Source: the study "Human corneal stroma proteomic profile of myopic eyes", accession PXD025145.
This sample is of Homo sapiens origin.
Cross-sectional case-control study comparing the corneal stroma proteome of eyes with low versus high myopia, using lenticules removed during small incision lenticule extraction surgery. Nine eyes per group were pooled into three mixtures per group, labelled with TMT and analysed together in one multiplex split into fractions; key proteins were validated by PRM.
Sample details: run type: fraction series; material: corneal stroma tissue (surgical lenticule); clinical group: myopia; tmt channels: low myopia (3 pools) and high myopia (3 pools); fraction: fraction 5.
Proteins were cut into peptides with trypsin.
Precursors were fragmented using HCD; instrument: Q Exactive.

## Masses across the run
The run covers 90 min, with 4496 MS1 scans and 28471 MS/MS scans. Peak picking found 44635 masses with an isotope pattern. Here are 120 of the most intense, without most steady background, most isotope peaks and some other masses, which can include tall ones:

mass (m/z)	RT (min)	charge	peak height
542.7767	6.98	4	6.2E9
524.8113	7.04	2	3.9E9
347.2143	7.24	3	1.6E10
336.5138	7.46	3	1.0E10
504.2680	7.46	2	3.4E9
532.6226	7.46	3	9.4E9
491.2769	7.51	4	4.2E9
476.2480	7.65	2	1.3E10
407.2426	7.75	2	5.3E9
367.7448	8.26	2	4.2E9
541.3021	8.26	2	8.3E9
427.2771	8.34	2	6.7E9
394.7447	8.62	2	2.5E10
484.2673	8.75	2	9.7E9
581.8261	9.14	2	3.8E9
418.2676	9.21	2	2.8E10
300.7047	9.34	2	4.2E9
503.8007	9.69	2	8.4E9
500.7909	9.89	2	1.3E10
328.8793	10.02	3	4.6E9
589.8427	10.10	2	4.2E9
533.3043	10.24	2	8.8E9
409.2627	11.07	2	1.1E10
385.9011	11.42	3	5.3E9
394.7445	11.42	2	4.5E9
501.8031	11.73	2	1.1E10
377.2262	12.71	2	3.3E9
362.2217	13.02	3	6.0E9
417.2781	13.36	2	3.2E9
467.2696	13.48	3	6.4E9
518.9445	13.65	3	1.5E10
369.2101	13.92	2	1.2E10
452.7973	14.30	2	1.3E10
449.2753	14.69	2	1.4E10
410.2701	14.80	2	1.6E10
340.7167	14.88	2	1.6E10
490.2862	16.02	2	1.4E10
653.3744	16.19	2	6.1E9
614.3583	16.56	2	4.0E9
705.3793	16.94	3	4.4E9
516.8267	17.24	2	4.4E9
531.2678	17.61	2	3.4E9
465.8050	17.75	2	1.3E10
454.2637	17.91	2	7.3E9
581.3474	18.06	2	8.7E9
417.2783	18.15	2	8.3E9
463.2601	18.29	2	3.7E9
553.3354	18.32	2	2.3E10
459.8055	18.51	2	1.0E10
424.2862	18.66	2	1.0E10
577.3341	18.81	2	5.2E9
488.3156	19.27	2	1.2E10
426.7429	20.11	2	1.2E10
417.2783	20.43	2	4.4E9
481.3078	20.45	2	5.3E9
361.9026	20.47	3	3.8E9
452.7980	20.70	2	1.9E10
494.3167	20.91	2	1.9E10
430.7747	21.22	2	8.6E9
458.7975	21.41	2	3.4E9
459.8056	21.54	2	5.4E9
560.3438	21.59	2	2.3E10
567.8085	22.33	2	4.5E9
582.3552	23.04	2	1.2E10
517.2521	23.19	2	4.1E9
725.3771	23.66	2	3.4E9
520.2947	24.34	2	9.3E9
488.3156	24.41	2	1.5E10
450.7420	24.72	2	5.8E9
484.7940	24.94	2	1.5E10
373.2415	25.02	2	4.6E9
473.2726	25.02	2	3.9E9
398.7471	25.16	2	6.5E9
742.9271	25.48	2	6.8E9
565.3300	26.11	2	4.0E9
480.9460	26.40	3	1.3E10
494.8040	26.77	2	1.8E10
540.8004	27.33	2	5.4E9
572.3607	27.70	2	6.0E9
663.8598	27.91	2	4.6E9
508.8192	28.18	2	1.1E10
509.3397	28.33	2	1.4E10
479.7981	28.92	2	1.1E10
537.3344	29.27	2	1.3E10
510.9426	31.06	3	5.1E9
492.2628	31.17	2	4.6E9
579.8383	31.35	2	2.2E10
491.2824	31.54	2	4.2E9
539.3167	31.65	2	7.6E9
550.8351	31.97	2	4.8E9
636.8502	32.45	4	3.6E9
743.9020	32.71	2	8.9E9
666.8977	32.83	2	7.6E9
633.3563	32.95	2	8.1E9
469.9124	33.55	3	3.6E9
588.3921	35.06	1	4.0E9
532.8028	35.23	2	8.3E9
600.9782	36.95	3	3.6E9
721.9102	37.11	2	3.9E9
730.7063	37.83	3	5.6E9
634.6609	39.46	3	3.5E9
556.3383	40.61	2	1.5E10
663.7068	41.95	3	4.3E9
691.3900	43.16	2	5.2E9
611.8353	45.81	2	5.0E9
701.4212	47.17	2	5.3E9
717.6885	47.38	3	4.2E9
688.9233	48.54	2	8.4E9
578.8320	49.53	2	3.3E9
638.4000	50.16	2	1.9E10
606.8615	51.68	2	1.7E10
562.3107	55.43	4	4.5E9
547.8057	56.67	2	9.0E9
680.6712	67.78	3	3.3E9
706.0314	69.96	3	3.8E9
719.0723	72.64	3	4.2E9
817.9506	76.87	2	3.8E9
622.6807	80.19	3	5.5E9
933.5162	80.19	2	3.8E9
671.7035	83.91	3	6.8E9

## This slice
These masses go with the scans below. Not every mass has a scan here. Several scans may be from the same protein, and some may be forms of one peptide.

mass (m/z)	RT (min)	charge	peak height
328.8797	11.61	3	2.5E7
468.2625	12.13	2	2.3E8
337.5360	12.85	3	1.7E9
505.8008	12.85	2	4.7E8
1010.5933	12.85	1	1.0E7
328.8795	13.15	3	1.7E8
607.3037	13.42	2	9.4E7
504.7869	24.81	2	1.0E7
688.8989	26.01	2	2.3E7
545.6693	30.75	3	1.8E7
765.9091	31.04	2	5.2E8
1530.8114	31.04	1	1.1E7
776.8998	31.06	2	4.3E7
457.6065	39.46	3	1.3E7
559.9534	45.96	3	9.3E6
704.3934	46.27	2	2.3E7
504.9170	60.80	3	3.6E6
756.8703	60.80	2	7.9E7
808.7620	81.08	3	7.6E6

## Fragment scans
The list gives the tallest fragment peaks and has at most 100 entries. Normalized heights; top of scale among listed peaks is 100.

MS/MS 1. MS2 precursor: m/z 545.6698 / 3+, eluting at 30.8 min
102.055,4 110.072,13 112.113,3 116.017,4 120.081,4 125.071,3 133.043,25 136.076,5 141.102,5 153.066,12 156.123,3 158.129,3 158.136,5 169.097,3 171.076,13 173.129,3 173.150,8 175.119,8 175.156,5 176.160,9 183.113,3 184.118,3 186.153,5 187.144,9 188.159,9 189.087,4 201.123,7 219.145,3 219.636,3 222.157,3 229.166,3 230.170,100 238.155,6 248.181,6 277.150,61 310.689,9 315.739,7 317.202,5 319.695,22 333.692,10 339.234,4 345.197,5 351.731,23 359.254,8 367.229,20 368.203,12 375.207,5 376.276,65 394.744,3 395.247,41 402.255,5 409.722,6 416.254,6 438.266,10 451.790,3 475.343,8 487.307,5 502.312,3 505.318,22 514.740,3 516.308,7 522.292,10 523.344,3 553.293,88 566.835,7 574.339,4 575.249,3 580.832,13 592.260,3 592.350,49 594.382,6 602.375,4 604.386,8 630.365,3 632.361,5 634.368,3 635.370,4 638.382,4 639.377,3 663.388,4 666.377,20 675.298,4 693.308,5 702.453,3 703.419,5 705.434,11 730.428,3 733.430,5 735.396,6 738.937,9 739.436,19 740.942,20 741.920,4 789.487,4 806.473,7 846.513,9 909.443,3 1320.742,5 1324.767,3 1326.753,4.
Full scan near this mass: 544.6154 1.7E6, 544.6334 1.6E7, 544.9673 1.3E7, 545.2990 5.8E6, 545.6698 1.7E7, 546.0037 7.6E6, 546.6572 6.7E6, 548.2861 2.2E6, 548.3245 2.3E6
Best candidate: (tmt)-SK(tmt)DLEEVK(tmt)
Posterior probability: 0.99
Source protein: Apolipoprotein A-I (APOA1, P02647)
Explained peaks:
E immonium 102.055
intact tag 230.170
b1 317.202
y1 376.276
b3(2+) 395.247
b4(2+) 451.790
y2 475.343
b5(2+) 516.308
b6(2+) 580.832
y3 604.386
b7(2+) 630.365
y4 733.430
b3 789.487
y5 846.513

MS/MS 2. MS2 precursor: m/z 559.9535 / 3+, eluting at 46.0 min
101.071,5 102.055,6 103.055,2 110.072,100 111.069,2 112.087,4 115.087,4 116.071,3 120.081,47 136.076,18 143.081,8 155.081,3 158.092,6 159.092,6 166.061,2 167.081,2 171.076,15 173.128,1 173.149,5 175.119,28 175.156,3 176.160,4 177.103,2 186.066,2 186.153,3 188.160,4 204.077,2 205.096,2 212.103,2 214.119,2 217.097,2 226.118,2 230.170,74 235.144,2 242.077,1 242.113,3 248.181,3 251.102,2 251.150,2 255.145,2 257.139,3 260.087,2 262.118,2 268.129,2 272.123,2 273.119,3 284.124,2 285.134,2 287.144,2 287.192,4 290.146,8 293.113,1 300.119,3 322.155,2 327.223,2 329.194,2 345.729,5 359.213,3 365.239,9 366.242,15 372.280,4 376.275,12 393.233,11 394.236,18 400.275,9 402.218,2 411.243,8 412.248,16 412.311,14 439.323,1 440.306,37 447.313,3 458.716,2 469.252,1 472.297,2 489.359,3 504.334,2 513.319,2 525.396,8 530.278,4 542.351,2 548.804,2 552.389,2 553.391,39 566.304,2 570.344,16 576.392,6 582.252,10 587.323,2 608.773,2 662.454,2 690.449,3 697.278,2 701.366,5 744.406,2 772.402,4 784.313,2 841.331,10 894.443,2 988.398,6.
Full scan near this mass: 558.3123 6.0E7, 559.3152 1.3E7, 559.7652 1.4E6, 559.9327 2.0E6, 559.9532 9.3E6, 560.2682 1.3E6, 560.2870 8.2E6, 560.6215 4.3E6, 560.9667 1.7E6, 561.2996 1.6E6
Best candidate: (tmt)-PIIHFGSDYEDR
Posterior probability: 0.99
Source protein: Major prion protein (PRNP, P04156)
Explained peaks:
E immonium 102.055
H immonium 110.072
R-NH3 immonium 112.087
F immonium 120.081
Y immonium 136.076
y1-NH3 158.092
y1 175.119
internal FG-CO 177.103
internal FG 205.096
intact tag 230.170
internal GSD-H2O 242.077
internal IH 251.150
internal HF-CO 257.139
internal GSD 260.087
y2-NH3 273.119
internal HF 285.134
y2 290.146
internal YE 293.113
b1 327.223
b4(2+) 345.729
a2 412.311
b2 440.306
a3 525.396
b8(2+) 548.804
b3 553.391
y4 582.252
a4 662.454
b4 690.449
y5 697.278
y6 784.313
y7 841.331
y8 988.398

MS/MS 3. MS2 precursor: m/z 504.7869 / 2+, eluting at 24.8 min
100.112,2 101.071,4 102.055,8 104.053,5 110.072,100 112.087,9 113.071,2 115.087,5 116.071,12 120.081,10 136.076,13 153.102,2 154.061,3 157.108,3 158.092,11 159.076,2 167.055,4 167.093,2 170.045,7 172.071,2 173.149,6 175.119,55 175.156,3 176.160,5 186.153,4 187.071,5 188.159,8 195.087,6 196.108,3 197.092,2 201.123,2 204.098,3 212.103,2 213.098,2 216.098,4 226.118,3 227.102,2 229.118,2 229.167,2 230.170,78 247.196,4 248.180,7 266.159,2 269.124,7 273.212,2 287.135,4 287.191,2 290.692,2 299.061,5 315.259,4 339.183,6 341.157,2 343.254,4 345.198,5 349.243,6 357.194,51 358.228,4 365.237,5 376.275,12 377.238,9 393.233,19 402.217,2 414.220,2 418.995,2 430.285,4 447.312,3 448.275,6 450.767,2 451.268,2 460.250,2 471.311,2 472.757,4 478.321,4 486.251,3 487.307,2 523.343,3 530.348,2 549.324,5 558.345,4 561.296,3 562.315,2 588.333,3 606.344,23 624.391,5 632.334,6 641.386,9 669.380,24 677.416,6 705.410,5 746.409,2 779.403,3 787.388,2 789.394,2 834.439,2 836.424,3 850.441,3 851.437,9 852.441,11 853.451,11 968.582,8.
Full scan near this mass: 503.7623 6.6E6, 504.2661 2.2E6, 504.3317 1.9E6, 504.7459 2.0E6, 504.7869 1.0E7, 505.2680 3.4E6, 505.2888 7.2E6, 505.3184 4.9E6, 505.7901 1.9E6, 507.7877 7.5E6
Best candidate: (tmt)-FATGVER
Posterior probability: 0.98
Source protein: Isoform 2C2A of Collagen alpha-2(VI) chain (COL6A2, P12110-2)
Explained peaks:
E immonium 102.055
R-NH3 immonium 112.087
F immonium 120.081
y1-H2O 157.108
y1-NH3 158.092
y1 175.119
intact tag 230.170
y2-NH3 287.135
a1 349.243
b1 377.238
b2 448.275
y4 460.250
b3 549.324
y5 561.296
b4-H2O 588.333
b4 606.344
y6 632.334
a5 677.416
b5 705.410

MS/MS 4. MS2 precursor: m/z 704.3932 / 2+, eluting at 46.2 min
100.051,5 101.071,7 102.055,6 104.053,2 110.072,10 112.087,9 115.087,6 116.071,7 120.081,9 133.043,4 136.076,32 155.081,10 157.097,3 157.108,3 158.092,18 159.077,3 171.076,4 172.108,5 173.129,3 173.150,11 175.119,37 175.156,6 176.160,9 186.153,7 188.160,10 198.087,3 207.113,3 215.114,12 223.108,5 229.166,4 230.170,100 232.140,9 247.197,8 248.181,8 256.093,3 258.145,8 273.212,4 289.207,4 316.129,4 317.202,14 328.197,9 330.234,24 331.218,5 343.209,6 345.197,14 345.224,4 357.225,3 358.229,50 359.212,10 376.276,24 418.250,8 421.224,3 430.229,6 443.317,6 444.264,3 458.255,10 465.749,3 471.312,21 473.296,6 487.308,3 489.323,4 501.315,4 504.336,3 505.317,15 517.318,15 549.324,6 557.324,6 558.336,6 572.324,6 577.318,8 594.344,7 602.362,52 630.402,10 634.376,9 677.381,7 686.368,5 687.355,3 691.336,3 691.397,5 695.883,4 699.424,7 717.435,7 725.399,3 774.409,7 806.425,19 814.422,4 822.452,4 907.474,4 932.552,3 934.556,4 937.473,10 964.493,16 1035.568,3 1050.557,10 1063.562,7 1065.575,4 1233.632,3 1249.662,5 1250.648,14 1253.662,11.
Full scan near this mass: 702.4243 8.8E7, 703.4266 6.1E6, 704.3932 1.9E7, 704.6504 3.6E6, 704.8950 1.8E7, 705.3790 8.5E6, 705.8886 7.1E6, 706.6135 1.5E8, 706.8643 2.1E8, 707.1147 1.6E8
Best candidate: (tmt)-QLYGDTGVLGR
Posterior probability: 0.99
Source protein: Complement component C8 gamma chain (C8G, P07360)
Explained peaks:
Q immonium 101.071
R-NH3 immonium 112.087
Y immonium 136.076
y1-H2O 157.108
y1-NH3 158.092
y1 175.119
y2-NH3 215.114
intact tag 230.170
y2 232.140
internal TGV 258.145
y3-NH3 328.197
a1 330.234
y3 345.224
b1 358.229
a2 443.317
b2 471.312
y5 501.315
y6 602.362
b3 634.376
b4 691.397
parent-NH3(2+) 695.883
y8 774.409
b5 806.425
b6 907.474
y9 937.473
b7 964.493
a8 1035.568
y10 1050.557
b8 1063.562

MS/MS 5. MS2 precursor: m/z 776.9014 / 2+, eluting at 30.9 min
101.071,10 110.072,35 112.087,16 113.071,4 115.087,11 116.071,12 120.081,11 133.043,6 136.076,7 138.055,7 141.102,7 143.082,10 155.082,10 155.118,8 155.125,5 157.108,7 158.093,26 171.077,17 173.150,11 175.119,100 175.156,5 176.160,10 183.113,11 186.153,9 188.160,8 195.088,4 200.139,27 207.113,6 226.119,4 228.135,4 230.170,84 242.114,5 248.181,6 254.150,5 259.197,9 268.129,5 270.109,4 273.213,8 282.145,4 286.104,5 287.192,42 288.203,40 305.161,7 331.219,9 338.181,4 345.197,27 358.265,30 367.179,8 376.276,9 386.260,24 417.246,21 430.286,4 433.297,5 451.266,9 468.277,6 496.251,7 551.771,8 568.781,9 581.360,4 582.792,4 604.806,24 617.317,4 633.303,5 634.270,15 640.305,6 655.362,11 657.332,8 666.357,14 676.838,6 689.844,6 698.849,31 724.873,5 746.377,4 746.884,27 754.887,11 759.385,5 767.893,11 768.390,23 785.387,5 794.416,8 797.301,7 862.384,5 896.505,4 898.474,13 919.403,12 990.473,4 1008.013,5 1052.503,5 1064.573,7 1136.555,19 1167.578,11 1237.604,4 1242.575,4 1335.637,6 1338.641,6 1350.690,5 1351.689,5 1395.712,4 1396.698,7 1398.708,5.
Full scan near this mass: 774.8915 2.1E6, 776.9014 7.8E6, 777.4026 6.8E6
Best candidate: (tmt)-THLAPYSDELR plus a sodium ion in place of a proton (+21.982 Da), site not determined
Posterior probability: 0.90
Source protein: Apolipoprotein A-I (APOA1, P02647)
Explained peaks:
H immonium 110.072
R-NH3 immonium 112.087
Y immonium 136.076
y1-H2O 157.108
y1-NH3 158.093
y1 175.119
intact tag 230.170
y2 288.203
b1 331.219
y3 417.246
b2 468.277
b8(2+) 568.781
b3 581.360
b9(2+) 633.303
b10(2+) 689.844
parent-H2O(2+) 767.893
parent-NH3(2+) 768.390
b8 1136.555

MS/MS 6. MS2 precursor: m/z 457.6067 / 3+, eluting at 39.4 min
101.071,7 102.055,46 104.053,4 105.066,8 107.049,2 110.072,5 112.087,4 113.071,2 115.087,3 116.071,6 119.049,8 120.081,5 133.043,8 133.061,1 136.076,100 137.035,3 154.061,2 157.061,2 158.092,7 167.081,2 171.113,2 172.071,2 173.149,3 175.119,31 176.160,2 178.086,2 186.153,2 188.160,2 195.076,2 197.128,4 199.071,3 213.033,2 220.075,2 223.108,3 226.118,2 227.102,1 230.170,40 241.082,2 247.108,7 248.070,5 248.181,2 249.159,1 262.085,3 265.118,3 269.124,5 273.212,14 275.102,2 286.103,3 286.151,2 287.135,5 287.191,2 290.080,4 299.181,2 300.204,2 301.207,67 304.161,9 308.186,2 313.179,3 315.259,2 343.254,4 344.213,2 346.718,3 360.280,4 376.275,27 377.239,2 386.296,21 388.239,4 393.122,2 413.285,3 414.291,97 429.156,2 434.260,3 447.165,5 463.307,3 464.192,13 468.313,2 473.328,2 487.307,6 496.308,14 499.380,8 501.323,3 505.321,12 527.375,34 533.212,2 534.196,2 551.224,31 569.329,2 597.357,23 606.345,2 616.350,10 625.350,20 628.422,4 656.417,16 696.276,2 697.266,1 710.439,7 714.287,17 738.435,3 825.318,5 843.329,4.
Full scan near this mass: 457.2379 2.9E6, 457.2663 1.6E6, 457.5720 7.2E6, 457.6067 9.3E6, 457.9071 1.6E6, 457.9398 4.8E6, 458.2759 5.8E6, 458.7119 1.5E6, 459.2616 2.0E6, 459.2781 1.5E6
Best candidate: (tmt)-LH(ox)ELQEK(tmt)
Posterior probability: 0.40
Source protein: Apolipoprotein A-I (APOA1, P02647), if the peptide is right
Explained peaks:
Q immonium 101.071
E immonium 102.055
H immonium 110.072
intact tag 230.170
y3-H2O(2+) 308.186
b3(2+) 313.179
a1 315.259
b1 343.254
y1 376.275
a2 468.313
y2-H2O 487.307
b2 496.308
y2 505.321
a3 597.357
y3-NH3 616.350
b3 625.350
a4 710.439
b4 738.435

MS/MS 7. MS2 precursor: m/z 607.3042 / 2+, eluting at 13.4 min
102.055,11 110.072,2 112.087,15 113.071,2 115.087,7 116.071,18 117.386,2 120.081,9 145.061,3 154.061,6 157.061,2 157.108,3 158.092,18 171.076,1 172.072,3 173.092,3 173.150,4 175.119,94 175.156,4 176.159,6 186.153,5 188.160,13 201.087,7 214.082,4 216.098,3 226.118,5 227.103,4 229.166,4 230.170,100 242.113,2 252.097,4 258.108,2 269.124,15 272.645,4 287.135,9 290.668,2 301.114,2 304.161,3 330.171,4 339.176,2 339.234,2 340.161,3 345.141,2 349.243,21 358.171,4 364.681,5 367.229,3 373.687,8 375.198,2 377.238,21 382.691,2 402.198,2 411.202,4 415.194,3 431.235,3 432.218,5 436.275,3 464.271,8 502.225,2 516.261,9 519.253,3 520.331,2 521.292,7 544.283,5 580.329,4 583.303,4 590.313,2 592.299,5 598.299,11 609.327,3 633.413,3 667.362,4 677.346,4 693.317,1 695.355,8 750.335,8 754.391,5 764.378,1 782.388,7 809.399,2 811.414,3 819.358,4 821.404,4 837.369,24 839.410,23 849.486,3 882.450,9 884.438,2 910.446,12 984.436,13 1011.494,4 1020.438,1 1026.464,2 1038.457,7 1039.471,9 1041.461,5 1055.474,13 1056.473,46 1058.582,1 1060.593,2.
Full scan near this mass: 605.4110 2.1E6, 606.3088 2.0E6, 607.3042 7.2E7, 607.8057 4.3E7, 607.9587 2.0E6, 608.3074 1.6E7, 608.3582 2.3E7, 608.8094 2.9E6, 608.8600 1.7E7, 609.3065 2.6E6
Best candidate: (tmt)-FSGSSSGAER
Posterior probability: 0.99
Source protein: Immunoglobulin lambda variable 4-69 (IGLV4-69, A0A075B6H9)
Explained peaks:
E immonium 102.055
R-NH3 immonium 112.087
F immonium 120.081
internal SG 145.061
y1-H2O 157.108
y1-NH3 158.092
internal AE-CO 173.092
y1 175.119
internal AE 201.087
internal SGA 216.098
intact tag 230.170
internal GAE 258.108
y2-NH3 287.135
y2 304.161
internal SGAE 345.141
a1 349.243
y3-NH3 358.171
y3 375.198
b1 377.238
y4-NH3 415.194
y4 432.218
a2 436.275
b2 464.271
y5-NH3 502.225
y5 519.253
b3 521.292
b4-H2O 590.313
parent-H2O(2+) 598.299
a5 667.362
b5-H2O 677.346
y7 693.317
b5 695.355
y8 750.335
a6 754.391
b6-H2O 764.378
b6 782.388
a7 811.414
y9-H2O 819.358
b7-H2O 821.404
y9 837.369
b7 839.410
a8 882.450
b8 910.446

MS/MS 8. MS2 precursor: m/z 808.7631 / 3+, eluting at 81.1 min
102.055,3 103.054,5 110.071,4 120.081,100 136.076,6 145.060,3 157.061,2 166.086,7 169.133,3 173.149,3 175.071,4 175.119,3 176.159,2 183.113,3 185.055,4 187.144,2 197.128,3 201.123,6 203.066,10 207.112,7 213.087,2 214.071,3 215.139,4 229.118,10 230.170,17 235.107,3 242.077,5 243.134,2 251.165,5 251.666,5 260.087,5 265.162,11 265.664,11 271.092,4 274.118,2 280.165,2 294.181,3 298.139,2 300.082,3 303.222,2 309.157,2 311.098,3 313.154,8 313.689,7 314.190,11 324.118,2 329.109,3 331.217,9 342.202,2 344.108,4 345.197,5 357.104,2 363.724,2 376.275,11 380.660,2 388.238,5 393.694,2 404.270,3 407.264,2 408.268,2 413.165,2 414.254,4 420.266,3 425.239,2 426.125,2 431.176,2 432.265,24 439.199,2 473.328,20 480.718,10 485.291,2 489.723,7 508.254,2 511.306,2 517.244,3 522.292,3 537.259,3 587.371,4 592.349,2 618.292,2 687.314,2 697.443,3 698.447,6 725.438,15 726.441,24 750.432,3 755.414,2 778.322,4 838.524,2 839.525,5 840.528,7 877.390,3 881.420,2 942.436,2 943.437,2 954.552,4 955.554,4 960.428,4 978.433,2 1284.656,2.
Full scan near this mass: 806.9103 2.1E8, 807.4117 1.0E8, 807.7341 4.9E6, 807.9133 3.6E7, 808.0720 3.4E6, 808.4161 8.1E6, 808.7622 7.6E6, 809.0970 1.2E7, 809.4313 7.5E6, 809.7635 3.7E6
Best candidate: (tmt)-N(deam)GDTC(cam)VTLLDLELYNPK(tmt)
Posterior probability: 0.99
Source protein: Prolow-density lipoprotein receptor-related protein 1 (LRP1, Q07954)
Explained peaks:
E immonium 102.055
Y immonium 136.076
intact tag 230.170
b1 345.197
y1 376.275
y5(2+) 432.265
y2 473.328
b3 517.244
y3 587.371
b4 618.292
y4 750.432
b5 778.322
b6 877.390
b7-H2O 960.428
b7 978.433

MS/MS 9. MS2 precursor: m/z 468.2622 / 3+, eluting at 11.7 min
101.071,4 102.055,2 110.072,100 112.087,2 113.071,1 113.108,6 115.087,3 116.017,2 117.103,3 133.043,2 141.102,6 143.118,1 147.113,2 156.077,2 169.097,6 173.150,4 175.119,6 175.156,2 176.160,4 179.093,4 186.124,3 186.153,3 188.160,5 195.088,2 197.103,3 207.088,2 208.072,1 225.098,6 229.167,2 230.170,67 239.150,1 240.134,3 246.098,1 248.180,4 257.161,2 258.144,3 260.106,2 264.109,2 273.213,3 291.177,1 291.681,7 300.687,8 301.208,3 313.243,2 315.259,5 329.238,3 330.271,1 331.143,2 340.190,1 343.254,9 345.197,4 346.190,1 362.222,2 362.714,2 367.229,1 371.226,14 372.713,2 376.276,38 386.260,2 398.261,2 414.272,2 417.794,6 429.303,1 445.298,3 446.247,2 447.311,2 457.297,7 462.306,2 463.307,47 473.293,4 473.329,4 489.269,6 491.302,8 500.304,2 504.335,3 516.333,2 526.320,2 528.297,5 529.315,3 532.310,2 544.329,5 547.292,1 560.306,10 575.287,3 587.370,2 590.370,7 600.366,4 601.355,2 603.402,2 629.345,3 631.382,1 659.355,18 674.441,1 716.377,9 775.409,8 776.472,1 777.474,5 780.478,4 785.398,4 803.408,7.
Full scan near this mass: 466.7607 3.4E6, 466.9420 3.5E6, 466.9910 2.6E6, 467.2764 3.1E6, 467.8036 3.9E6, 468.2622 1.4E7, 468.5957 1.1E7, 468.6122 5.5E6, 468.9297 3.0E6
Best candidate: (tmt)-LNSDGSHSK(tmt)
Posterior probability: 0.95
Source protein: Immunoglobulin lambda variable 4-69 (IGLV4-69, A0A075B6H9)
Explained peaks:
H immonium 110.072
internal SH-CO 197.103
internal SH-H2O 207.088
internal SH 225.098
intact tag 230.170
y3-H2O(2+) 291.681
y3(2+) 300.687
a1 315.259
b1 343.254
y5(2+) 372.713
y1 376.276
a2 429.303
y2-H2O 445.298
b2 457.297
y2 463.307
a3 516.333
b3-H2O 526.320
b3 544.329
y3 600.366
b4 659.355
b5 716.377
a6 775.409
b6-H2O 785.398
b6 803.408

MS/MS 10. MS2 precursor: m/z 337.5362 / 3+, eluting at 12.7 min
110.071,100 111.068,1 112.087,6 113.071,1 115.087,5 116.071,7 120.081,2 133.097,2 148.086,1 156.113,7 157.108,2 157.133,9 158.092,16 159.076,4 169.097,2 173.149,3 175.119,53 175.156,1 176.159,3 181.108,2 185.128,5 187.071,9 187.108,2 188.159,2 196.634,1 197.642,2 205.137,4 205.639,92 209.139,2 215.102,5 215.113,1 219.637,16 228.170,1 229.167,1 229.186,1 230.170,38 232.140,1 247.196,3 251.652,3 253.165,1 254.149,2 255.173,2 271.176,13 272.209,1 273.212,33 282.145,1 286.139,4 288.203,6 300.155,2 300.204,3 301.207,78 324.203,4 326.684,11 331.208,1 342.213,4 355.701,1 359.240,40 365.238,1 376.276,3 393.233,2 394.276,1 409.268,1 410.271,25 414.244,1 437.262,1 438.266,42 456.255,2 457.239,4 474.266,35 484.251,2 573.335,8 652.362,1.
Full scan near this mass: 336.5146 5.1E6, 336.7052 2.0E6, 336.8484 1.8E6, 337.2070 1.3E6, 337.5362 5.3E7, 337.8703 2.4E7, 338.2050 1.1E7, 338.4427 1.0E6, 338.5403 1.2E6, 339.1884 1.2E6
Best candidate: (tmt)-AHVDALR
Posterior probability: 0.99
Source protein: Apolipoprotein A-I (APOA1, P02647)
Explained peaks:
H immonium 110.071
R-NH3 immonium 112.087
y1-H2O 157.108
internal AL-CO 157.133
y1-NH3 158.092
internal DA-CO 159.076
y1 175.119
internal AL 185.128
internal DA 187.071
internal VD-CO 187.108
internal VD 215.102
b2(2+) 219.637
intact tag 230.170
y2-NH3 271.176
a1 273.212
internal VDA 286.139
y2 288.203
internal DAL 300.155
b1 301.207
b4(2+) 326.684
y3-NH3 342.213
y6(2+) 355.701
y3 359.240
a2 410.271
b2 438.266
y4-H2O 456.255
y4-NH3 457.239
y4 474.266
y5 573.335
b4 652.362

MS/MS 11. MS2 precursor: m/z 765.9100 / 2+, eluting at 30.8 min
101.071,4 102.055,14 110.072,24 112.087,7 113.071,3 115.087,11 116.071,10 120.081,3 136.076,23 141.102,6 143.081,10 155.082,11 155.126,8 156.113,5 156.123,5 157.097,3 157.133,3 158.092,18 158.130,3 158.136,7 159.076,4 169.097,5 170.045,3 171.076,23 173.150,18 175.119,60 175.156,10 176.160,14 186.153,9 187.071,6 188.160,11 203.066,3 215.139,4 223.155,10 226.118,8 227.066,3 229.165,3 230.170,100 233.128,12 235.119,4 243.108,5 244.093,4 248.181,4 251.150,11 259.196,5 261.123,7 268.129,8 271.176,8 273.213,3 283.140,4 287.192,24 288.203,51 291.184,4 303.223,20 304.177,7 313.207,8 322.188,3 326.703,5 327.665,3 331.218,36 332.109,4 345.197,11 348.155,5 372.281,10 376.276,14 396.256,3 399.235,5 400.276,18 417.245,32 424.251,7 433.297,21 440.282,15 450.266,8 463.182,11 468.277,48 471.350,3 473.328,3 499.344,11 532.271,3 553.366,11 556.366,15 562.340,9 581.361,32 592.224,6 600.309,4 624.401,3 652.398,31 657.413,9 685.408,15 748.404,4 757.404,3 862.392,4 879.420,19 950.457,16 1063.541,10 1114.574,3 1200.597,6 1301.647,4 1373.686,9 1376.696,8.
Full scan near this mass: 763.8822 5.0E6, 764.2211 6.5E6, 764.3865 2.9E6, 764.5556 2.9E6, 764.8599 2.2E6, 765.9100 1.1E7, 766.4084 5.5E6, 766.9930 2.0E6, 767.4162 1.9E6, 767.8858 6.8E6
Compared with scan 5, this peptide measures about 21.98 Da lighter. Shared peaks include scan 5's b1, b2, b3, y1, y2 and y3. Moved by the same mass: scan 5's b8 to 1114.574.
Best candidate: (tmt)-THLAPYSDELR
Posterior probability: 0.99
Source protein: Apolipoprotein A-I (APOA1, P02647)
Explained peaks:
E immonium 102.055
H immonium 110.072
R-NH3 immonium 112.087
Y immonium 136.076
internal AP-CO 141.102
y1-NH3 158.092
internal AP 169.097
y1 175.119
internal SD 203.066
internal HL-CO 223.155
intact tag 230.170
internal PY-CO 233.128
internal HL 251.150
internal PY 261.123
y2-NH3 271.176
y2 288.203
a1 303.223
internal HLA 322.188
b1 331.218
internal SDE 332.109
internal PYS 348.155
y3-H2O 399.235
y3 417.245
a2 440.282
b2-H2O 450.266
internal PYSD 463.182
b2 468.277
y4 532.271
a3 553.366
b3 581.361
internal PYSDE 592.224
a4 624.401
b4 652.398
y7-NH3 862.392
y7 879.420
y8 950.457
y9 1063.541
b8 1114.574
y10 1200.597

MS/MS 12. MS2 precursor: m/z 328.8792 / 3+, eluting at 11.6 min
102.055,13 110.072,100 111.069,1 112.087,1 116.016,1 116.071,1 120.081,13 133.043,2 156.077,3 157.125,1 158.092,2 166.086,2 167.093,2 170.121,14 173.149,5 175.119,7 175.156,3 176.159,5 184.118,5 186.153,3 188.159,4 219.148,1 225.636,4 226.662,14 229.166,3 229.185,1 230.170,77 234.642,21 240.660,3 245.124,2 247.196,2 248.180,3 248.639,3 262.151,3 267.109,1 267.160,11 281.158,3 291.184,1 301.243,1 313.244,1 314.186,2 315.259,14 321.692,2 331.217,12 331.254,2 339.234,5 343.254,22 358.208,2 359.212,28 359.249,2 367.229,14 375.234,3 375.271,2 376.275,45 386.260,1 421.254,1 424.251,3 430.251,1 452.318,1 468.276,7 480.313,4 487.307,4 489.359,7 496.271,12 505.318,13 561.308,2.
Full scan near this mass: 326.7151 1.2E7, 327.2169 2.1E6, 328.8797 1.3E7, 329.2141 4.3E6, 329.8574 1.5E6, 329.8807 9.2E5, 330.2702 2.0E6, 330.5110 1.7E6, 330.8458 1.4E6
Best candidate: (ac)-SIGVPIK(tmt)
Posterior probability: 0.60
Source protein: Small nuclear ribonucleoprotein Sm D3 (SNRPD3, P62318), if the peptide is right
Explained peaks:
a1 102.055
y4(3+) 229.166
intact tag 230.170
y1-NH3 359.249
y1 376.275
y2 489.359
b5 496.271

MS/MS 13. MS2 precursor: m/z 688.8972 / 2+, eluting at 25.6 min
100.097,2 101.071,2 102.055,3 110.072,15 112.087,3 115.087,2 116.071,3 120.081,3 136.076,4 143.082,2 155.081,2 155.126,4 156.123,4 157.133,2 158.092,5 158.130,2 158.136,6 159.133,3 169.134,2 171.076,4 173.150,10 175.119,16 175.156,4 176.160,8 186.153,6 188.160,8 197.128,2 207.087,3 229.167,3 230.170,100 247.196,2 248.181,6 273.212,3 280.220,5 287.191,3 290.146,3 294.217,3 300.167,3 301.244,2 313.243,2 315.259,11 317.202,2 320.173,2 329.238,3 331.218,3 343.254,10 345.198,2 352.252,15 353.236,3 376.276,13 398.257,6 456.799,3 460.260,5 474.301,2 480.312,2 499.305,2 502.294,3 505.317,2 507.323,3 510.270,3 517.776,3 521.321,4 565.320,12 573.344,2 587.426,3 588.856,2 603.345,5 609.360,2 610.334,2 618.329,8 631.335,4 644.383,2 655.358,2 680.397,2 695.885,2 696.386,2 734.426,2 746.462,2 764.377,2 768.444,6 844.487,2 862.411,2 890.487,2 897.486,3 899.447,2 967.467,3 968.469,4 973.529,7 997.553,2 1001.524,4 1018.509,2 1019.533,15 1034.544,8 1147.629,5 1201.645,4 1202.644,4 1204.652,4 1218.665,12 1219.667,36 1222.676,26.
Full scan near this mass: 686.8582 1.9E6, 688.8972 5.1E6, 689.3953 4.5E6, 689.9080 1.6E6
Best candidate: (tmt)-LHELQEK(tmt) + a sodium ion in place of a proton (+21.982 Da) (site open)
Posterior probability: 0.40
Source protein: Apolipoprotein A-I (APOA1, P02647), if the peptide is right
Explained peaks:
Q immonium 101.071
E immonium 102.055
H immonium 110.072
intact tag 230.170
a1 315.259
b1 343.254
y1 376.276
b2 480.312
y2 505.317
y6(2+) 517.776
a3 603.345
b3 631.335
y4 746.462
y5 897.486
a6 973.529
b6 1001.524
y6 1034.544

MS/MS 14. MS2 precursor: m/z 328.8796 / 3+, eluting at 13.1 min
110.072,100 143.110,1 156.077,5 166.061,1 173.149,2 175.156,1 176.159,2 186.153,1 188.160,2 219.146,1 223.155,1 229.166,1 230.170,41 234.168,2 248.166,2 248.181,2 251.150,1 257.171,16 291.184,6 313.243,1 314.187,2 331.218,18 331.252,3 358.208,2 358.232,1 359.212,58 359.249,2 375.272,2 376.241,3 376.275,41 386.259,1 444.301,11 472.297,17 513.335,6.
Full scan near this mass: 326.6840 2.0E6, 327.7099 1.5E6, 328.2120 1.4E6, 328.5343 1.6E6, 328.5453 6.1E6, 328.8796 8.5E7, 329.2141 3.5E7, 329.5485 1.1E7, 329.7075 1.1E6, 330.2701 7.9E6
Best candidate: (ac)-SIGVPIK(tmt)
Posterior probability: 0.60
Source protein: Small nuclear ribonucleoprotein Sm D3 (SNRPD3, P62318), if the peptide is right
Explained peaks:
y4(3+) 229.166
intact tag 230.170
y1-NH3 359.249
y1 376.275

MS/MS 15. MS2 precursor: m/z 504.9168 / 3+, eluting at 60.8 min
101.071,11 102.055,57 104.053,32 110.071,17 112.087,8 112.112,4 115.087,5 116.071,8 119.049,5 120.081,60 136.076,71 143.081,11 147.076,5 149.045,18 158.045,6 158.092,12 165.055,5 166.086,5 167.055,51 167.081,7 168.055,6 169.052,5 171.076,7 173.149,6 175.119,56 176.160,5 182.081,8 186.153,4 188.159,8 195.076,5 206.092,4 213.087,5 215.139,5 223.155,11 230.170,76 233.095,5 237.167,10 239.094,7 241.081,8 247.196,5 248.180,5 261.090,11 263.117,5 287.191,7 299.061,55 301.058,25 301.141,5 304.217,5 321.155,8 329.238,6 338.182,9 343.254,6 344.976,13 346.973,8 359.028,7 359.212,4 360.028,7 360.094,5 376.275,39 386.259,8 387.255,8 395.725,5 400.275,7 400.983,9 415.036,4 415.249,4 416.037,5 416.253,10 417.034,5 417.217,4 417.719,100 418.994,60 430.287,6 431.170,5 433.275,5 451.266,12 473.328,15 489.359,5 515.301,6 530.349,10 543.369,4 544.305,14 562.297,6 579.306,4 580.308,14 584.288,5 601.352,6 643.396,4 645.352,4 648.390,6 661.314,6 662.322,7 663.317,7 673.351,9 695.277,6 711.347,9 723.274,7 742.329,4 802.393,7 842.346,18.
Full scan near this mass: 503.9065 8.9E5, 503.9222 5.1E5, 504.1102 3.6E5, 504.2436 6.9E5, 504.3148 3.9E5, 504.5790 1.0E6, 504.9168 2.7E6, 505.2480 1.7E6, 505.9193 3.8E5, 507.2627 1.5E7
Best candidate: (tmt)-WQEEMELYR
Posterior probability: 0.99
Source protein: Apolipoprotein A-I (APOA1, P02647)
Explained peaks:
Q immonium 101.071
E immonium 102.055
M immonium 104.053
R-NH3 immonium 112.087
Y immonium 136.076
y1-NH3 158.092
y1 175.119
intact tag 230.170
y2-NH3 321.155
y2 338.182
b1 416.253
y3 451.266
b2 544.305
y4-H2O 562.297
y4 580.308
a3 645.352
b3 673.351
y5 711.347
b4 802.393

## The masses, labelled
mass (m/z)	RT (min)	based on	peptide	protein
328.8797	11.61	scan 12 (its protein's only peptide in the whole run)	(ac)-SIGVPIK(tmt) (uncertain)	SNRPD3, if the peptide is right (rests on one peptide)
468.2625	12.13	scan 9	(tmt)-LNSDGSHSK(tmt)	IGLV4-69
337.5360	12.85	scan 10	(tmt)-AHVDALR	APOA1
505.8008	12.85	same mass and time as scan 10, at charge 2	(tmt)-AHVDALR	APOA1
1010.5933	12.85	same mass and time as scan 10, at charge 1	(tmt)-AHVDALR	APOA1
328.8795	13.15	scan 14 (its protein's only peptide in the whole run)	(ac)-SIGVPIK(tmt) (uncertain)	SNRPD3, if the peptide is right (rests on one peptide)
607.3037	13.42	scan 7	(tmt)-FSGSSSGAER	IGLV4-69
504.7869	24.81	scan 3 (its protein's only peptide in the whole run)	(tmt)-FATGVER	COL6A2 (rests on one peptide)
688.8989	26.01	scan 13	(tmt)-LHELQEK(tmt) plus a sodium ion in place of a proton (+21.982 Da), site not determined (only a guess)	APOA1, if the peptide is right
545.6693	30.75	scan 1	(tmt)-SK(tmt)DLEEVK(tmt)	APOA1
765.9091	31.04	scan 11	(tmt)-THLAPYSDELR	APOA1
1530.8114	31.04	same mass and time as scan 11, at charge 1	(tmt)-THLAPYSDELR	APOA1
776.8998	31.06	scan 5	(tmt)-THLAPYSDELR, carrying a sodium ion in place of a proton (+21.982 Da) at an undetermined site	APOA1
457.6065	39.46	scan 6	(tmt)-LH(ox)ELQEK(tmt) (only a guess)	APOA1, if the peptide is right
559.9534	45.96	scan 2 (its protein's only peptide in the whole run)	(tmt)-PIIHFGSDYEDR	PRNP (rests on one peptide)
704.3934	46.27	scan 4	(tmt)-QLYGDTGVLGR	C8G
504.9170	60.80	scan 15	(tmt)-WQEEMELYR	APOA1
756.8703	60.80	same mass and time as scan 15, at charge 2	(tmt)-WQEEMELYR	APOA1
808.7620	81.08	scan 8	(tmt)-N(deam)GDTC(cam)VTLLDLELYNPK(tmt)	LRP1

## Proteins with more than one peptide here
- Scans 1, 5, 10, 11 and 15: 4 peptides of Apolipoprotein A-I (APOA1, P02647). These scans cover residues 111-118, 132-140 and 178-195 of its 267 residues. Scans 6 and 13 may belong here too.
- Scans 7 and 9: 2 peptides of Immunoglobulin lambda variable 4-69 (IGLV4-69, A0A075B6H9). These scans cover residues 70-78 and 86-95 of its 119 residues.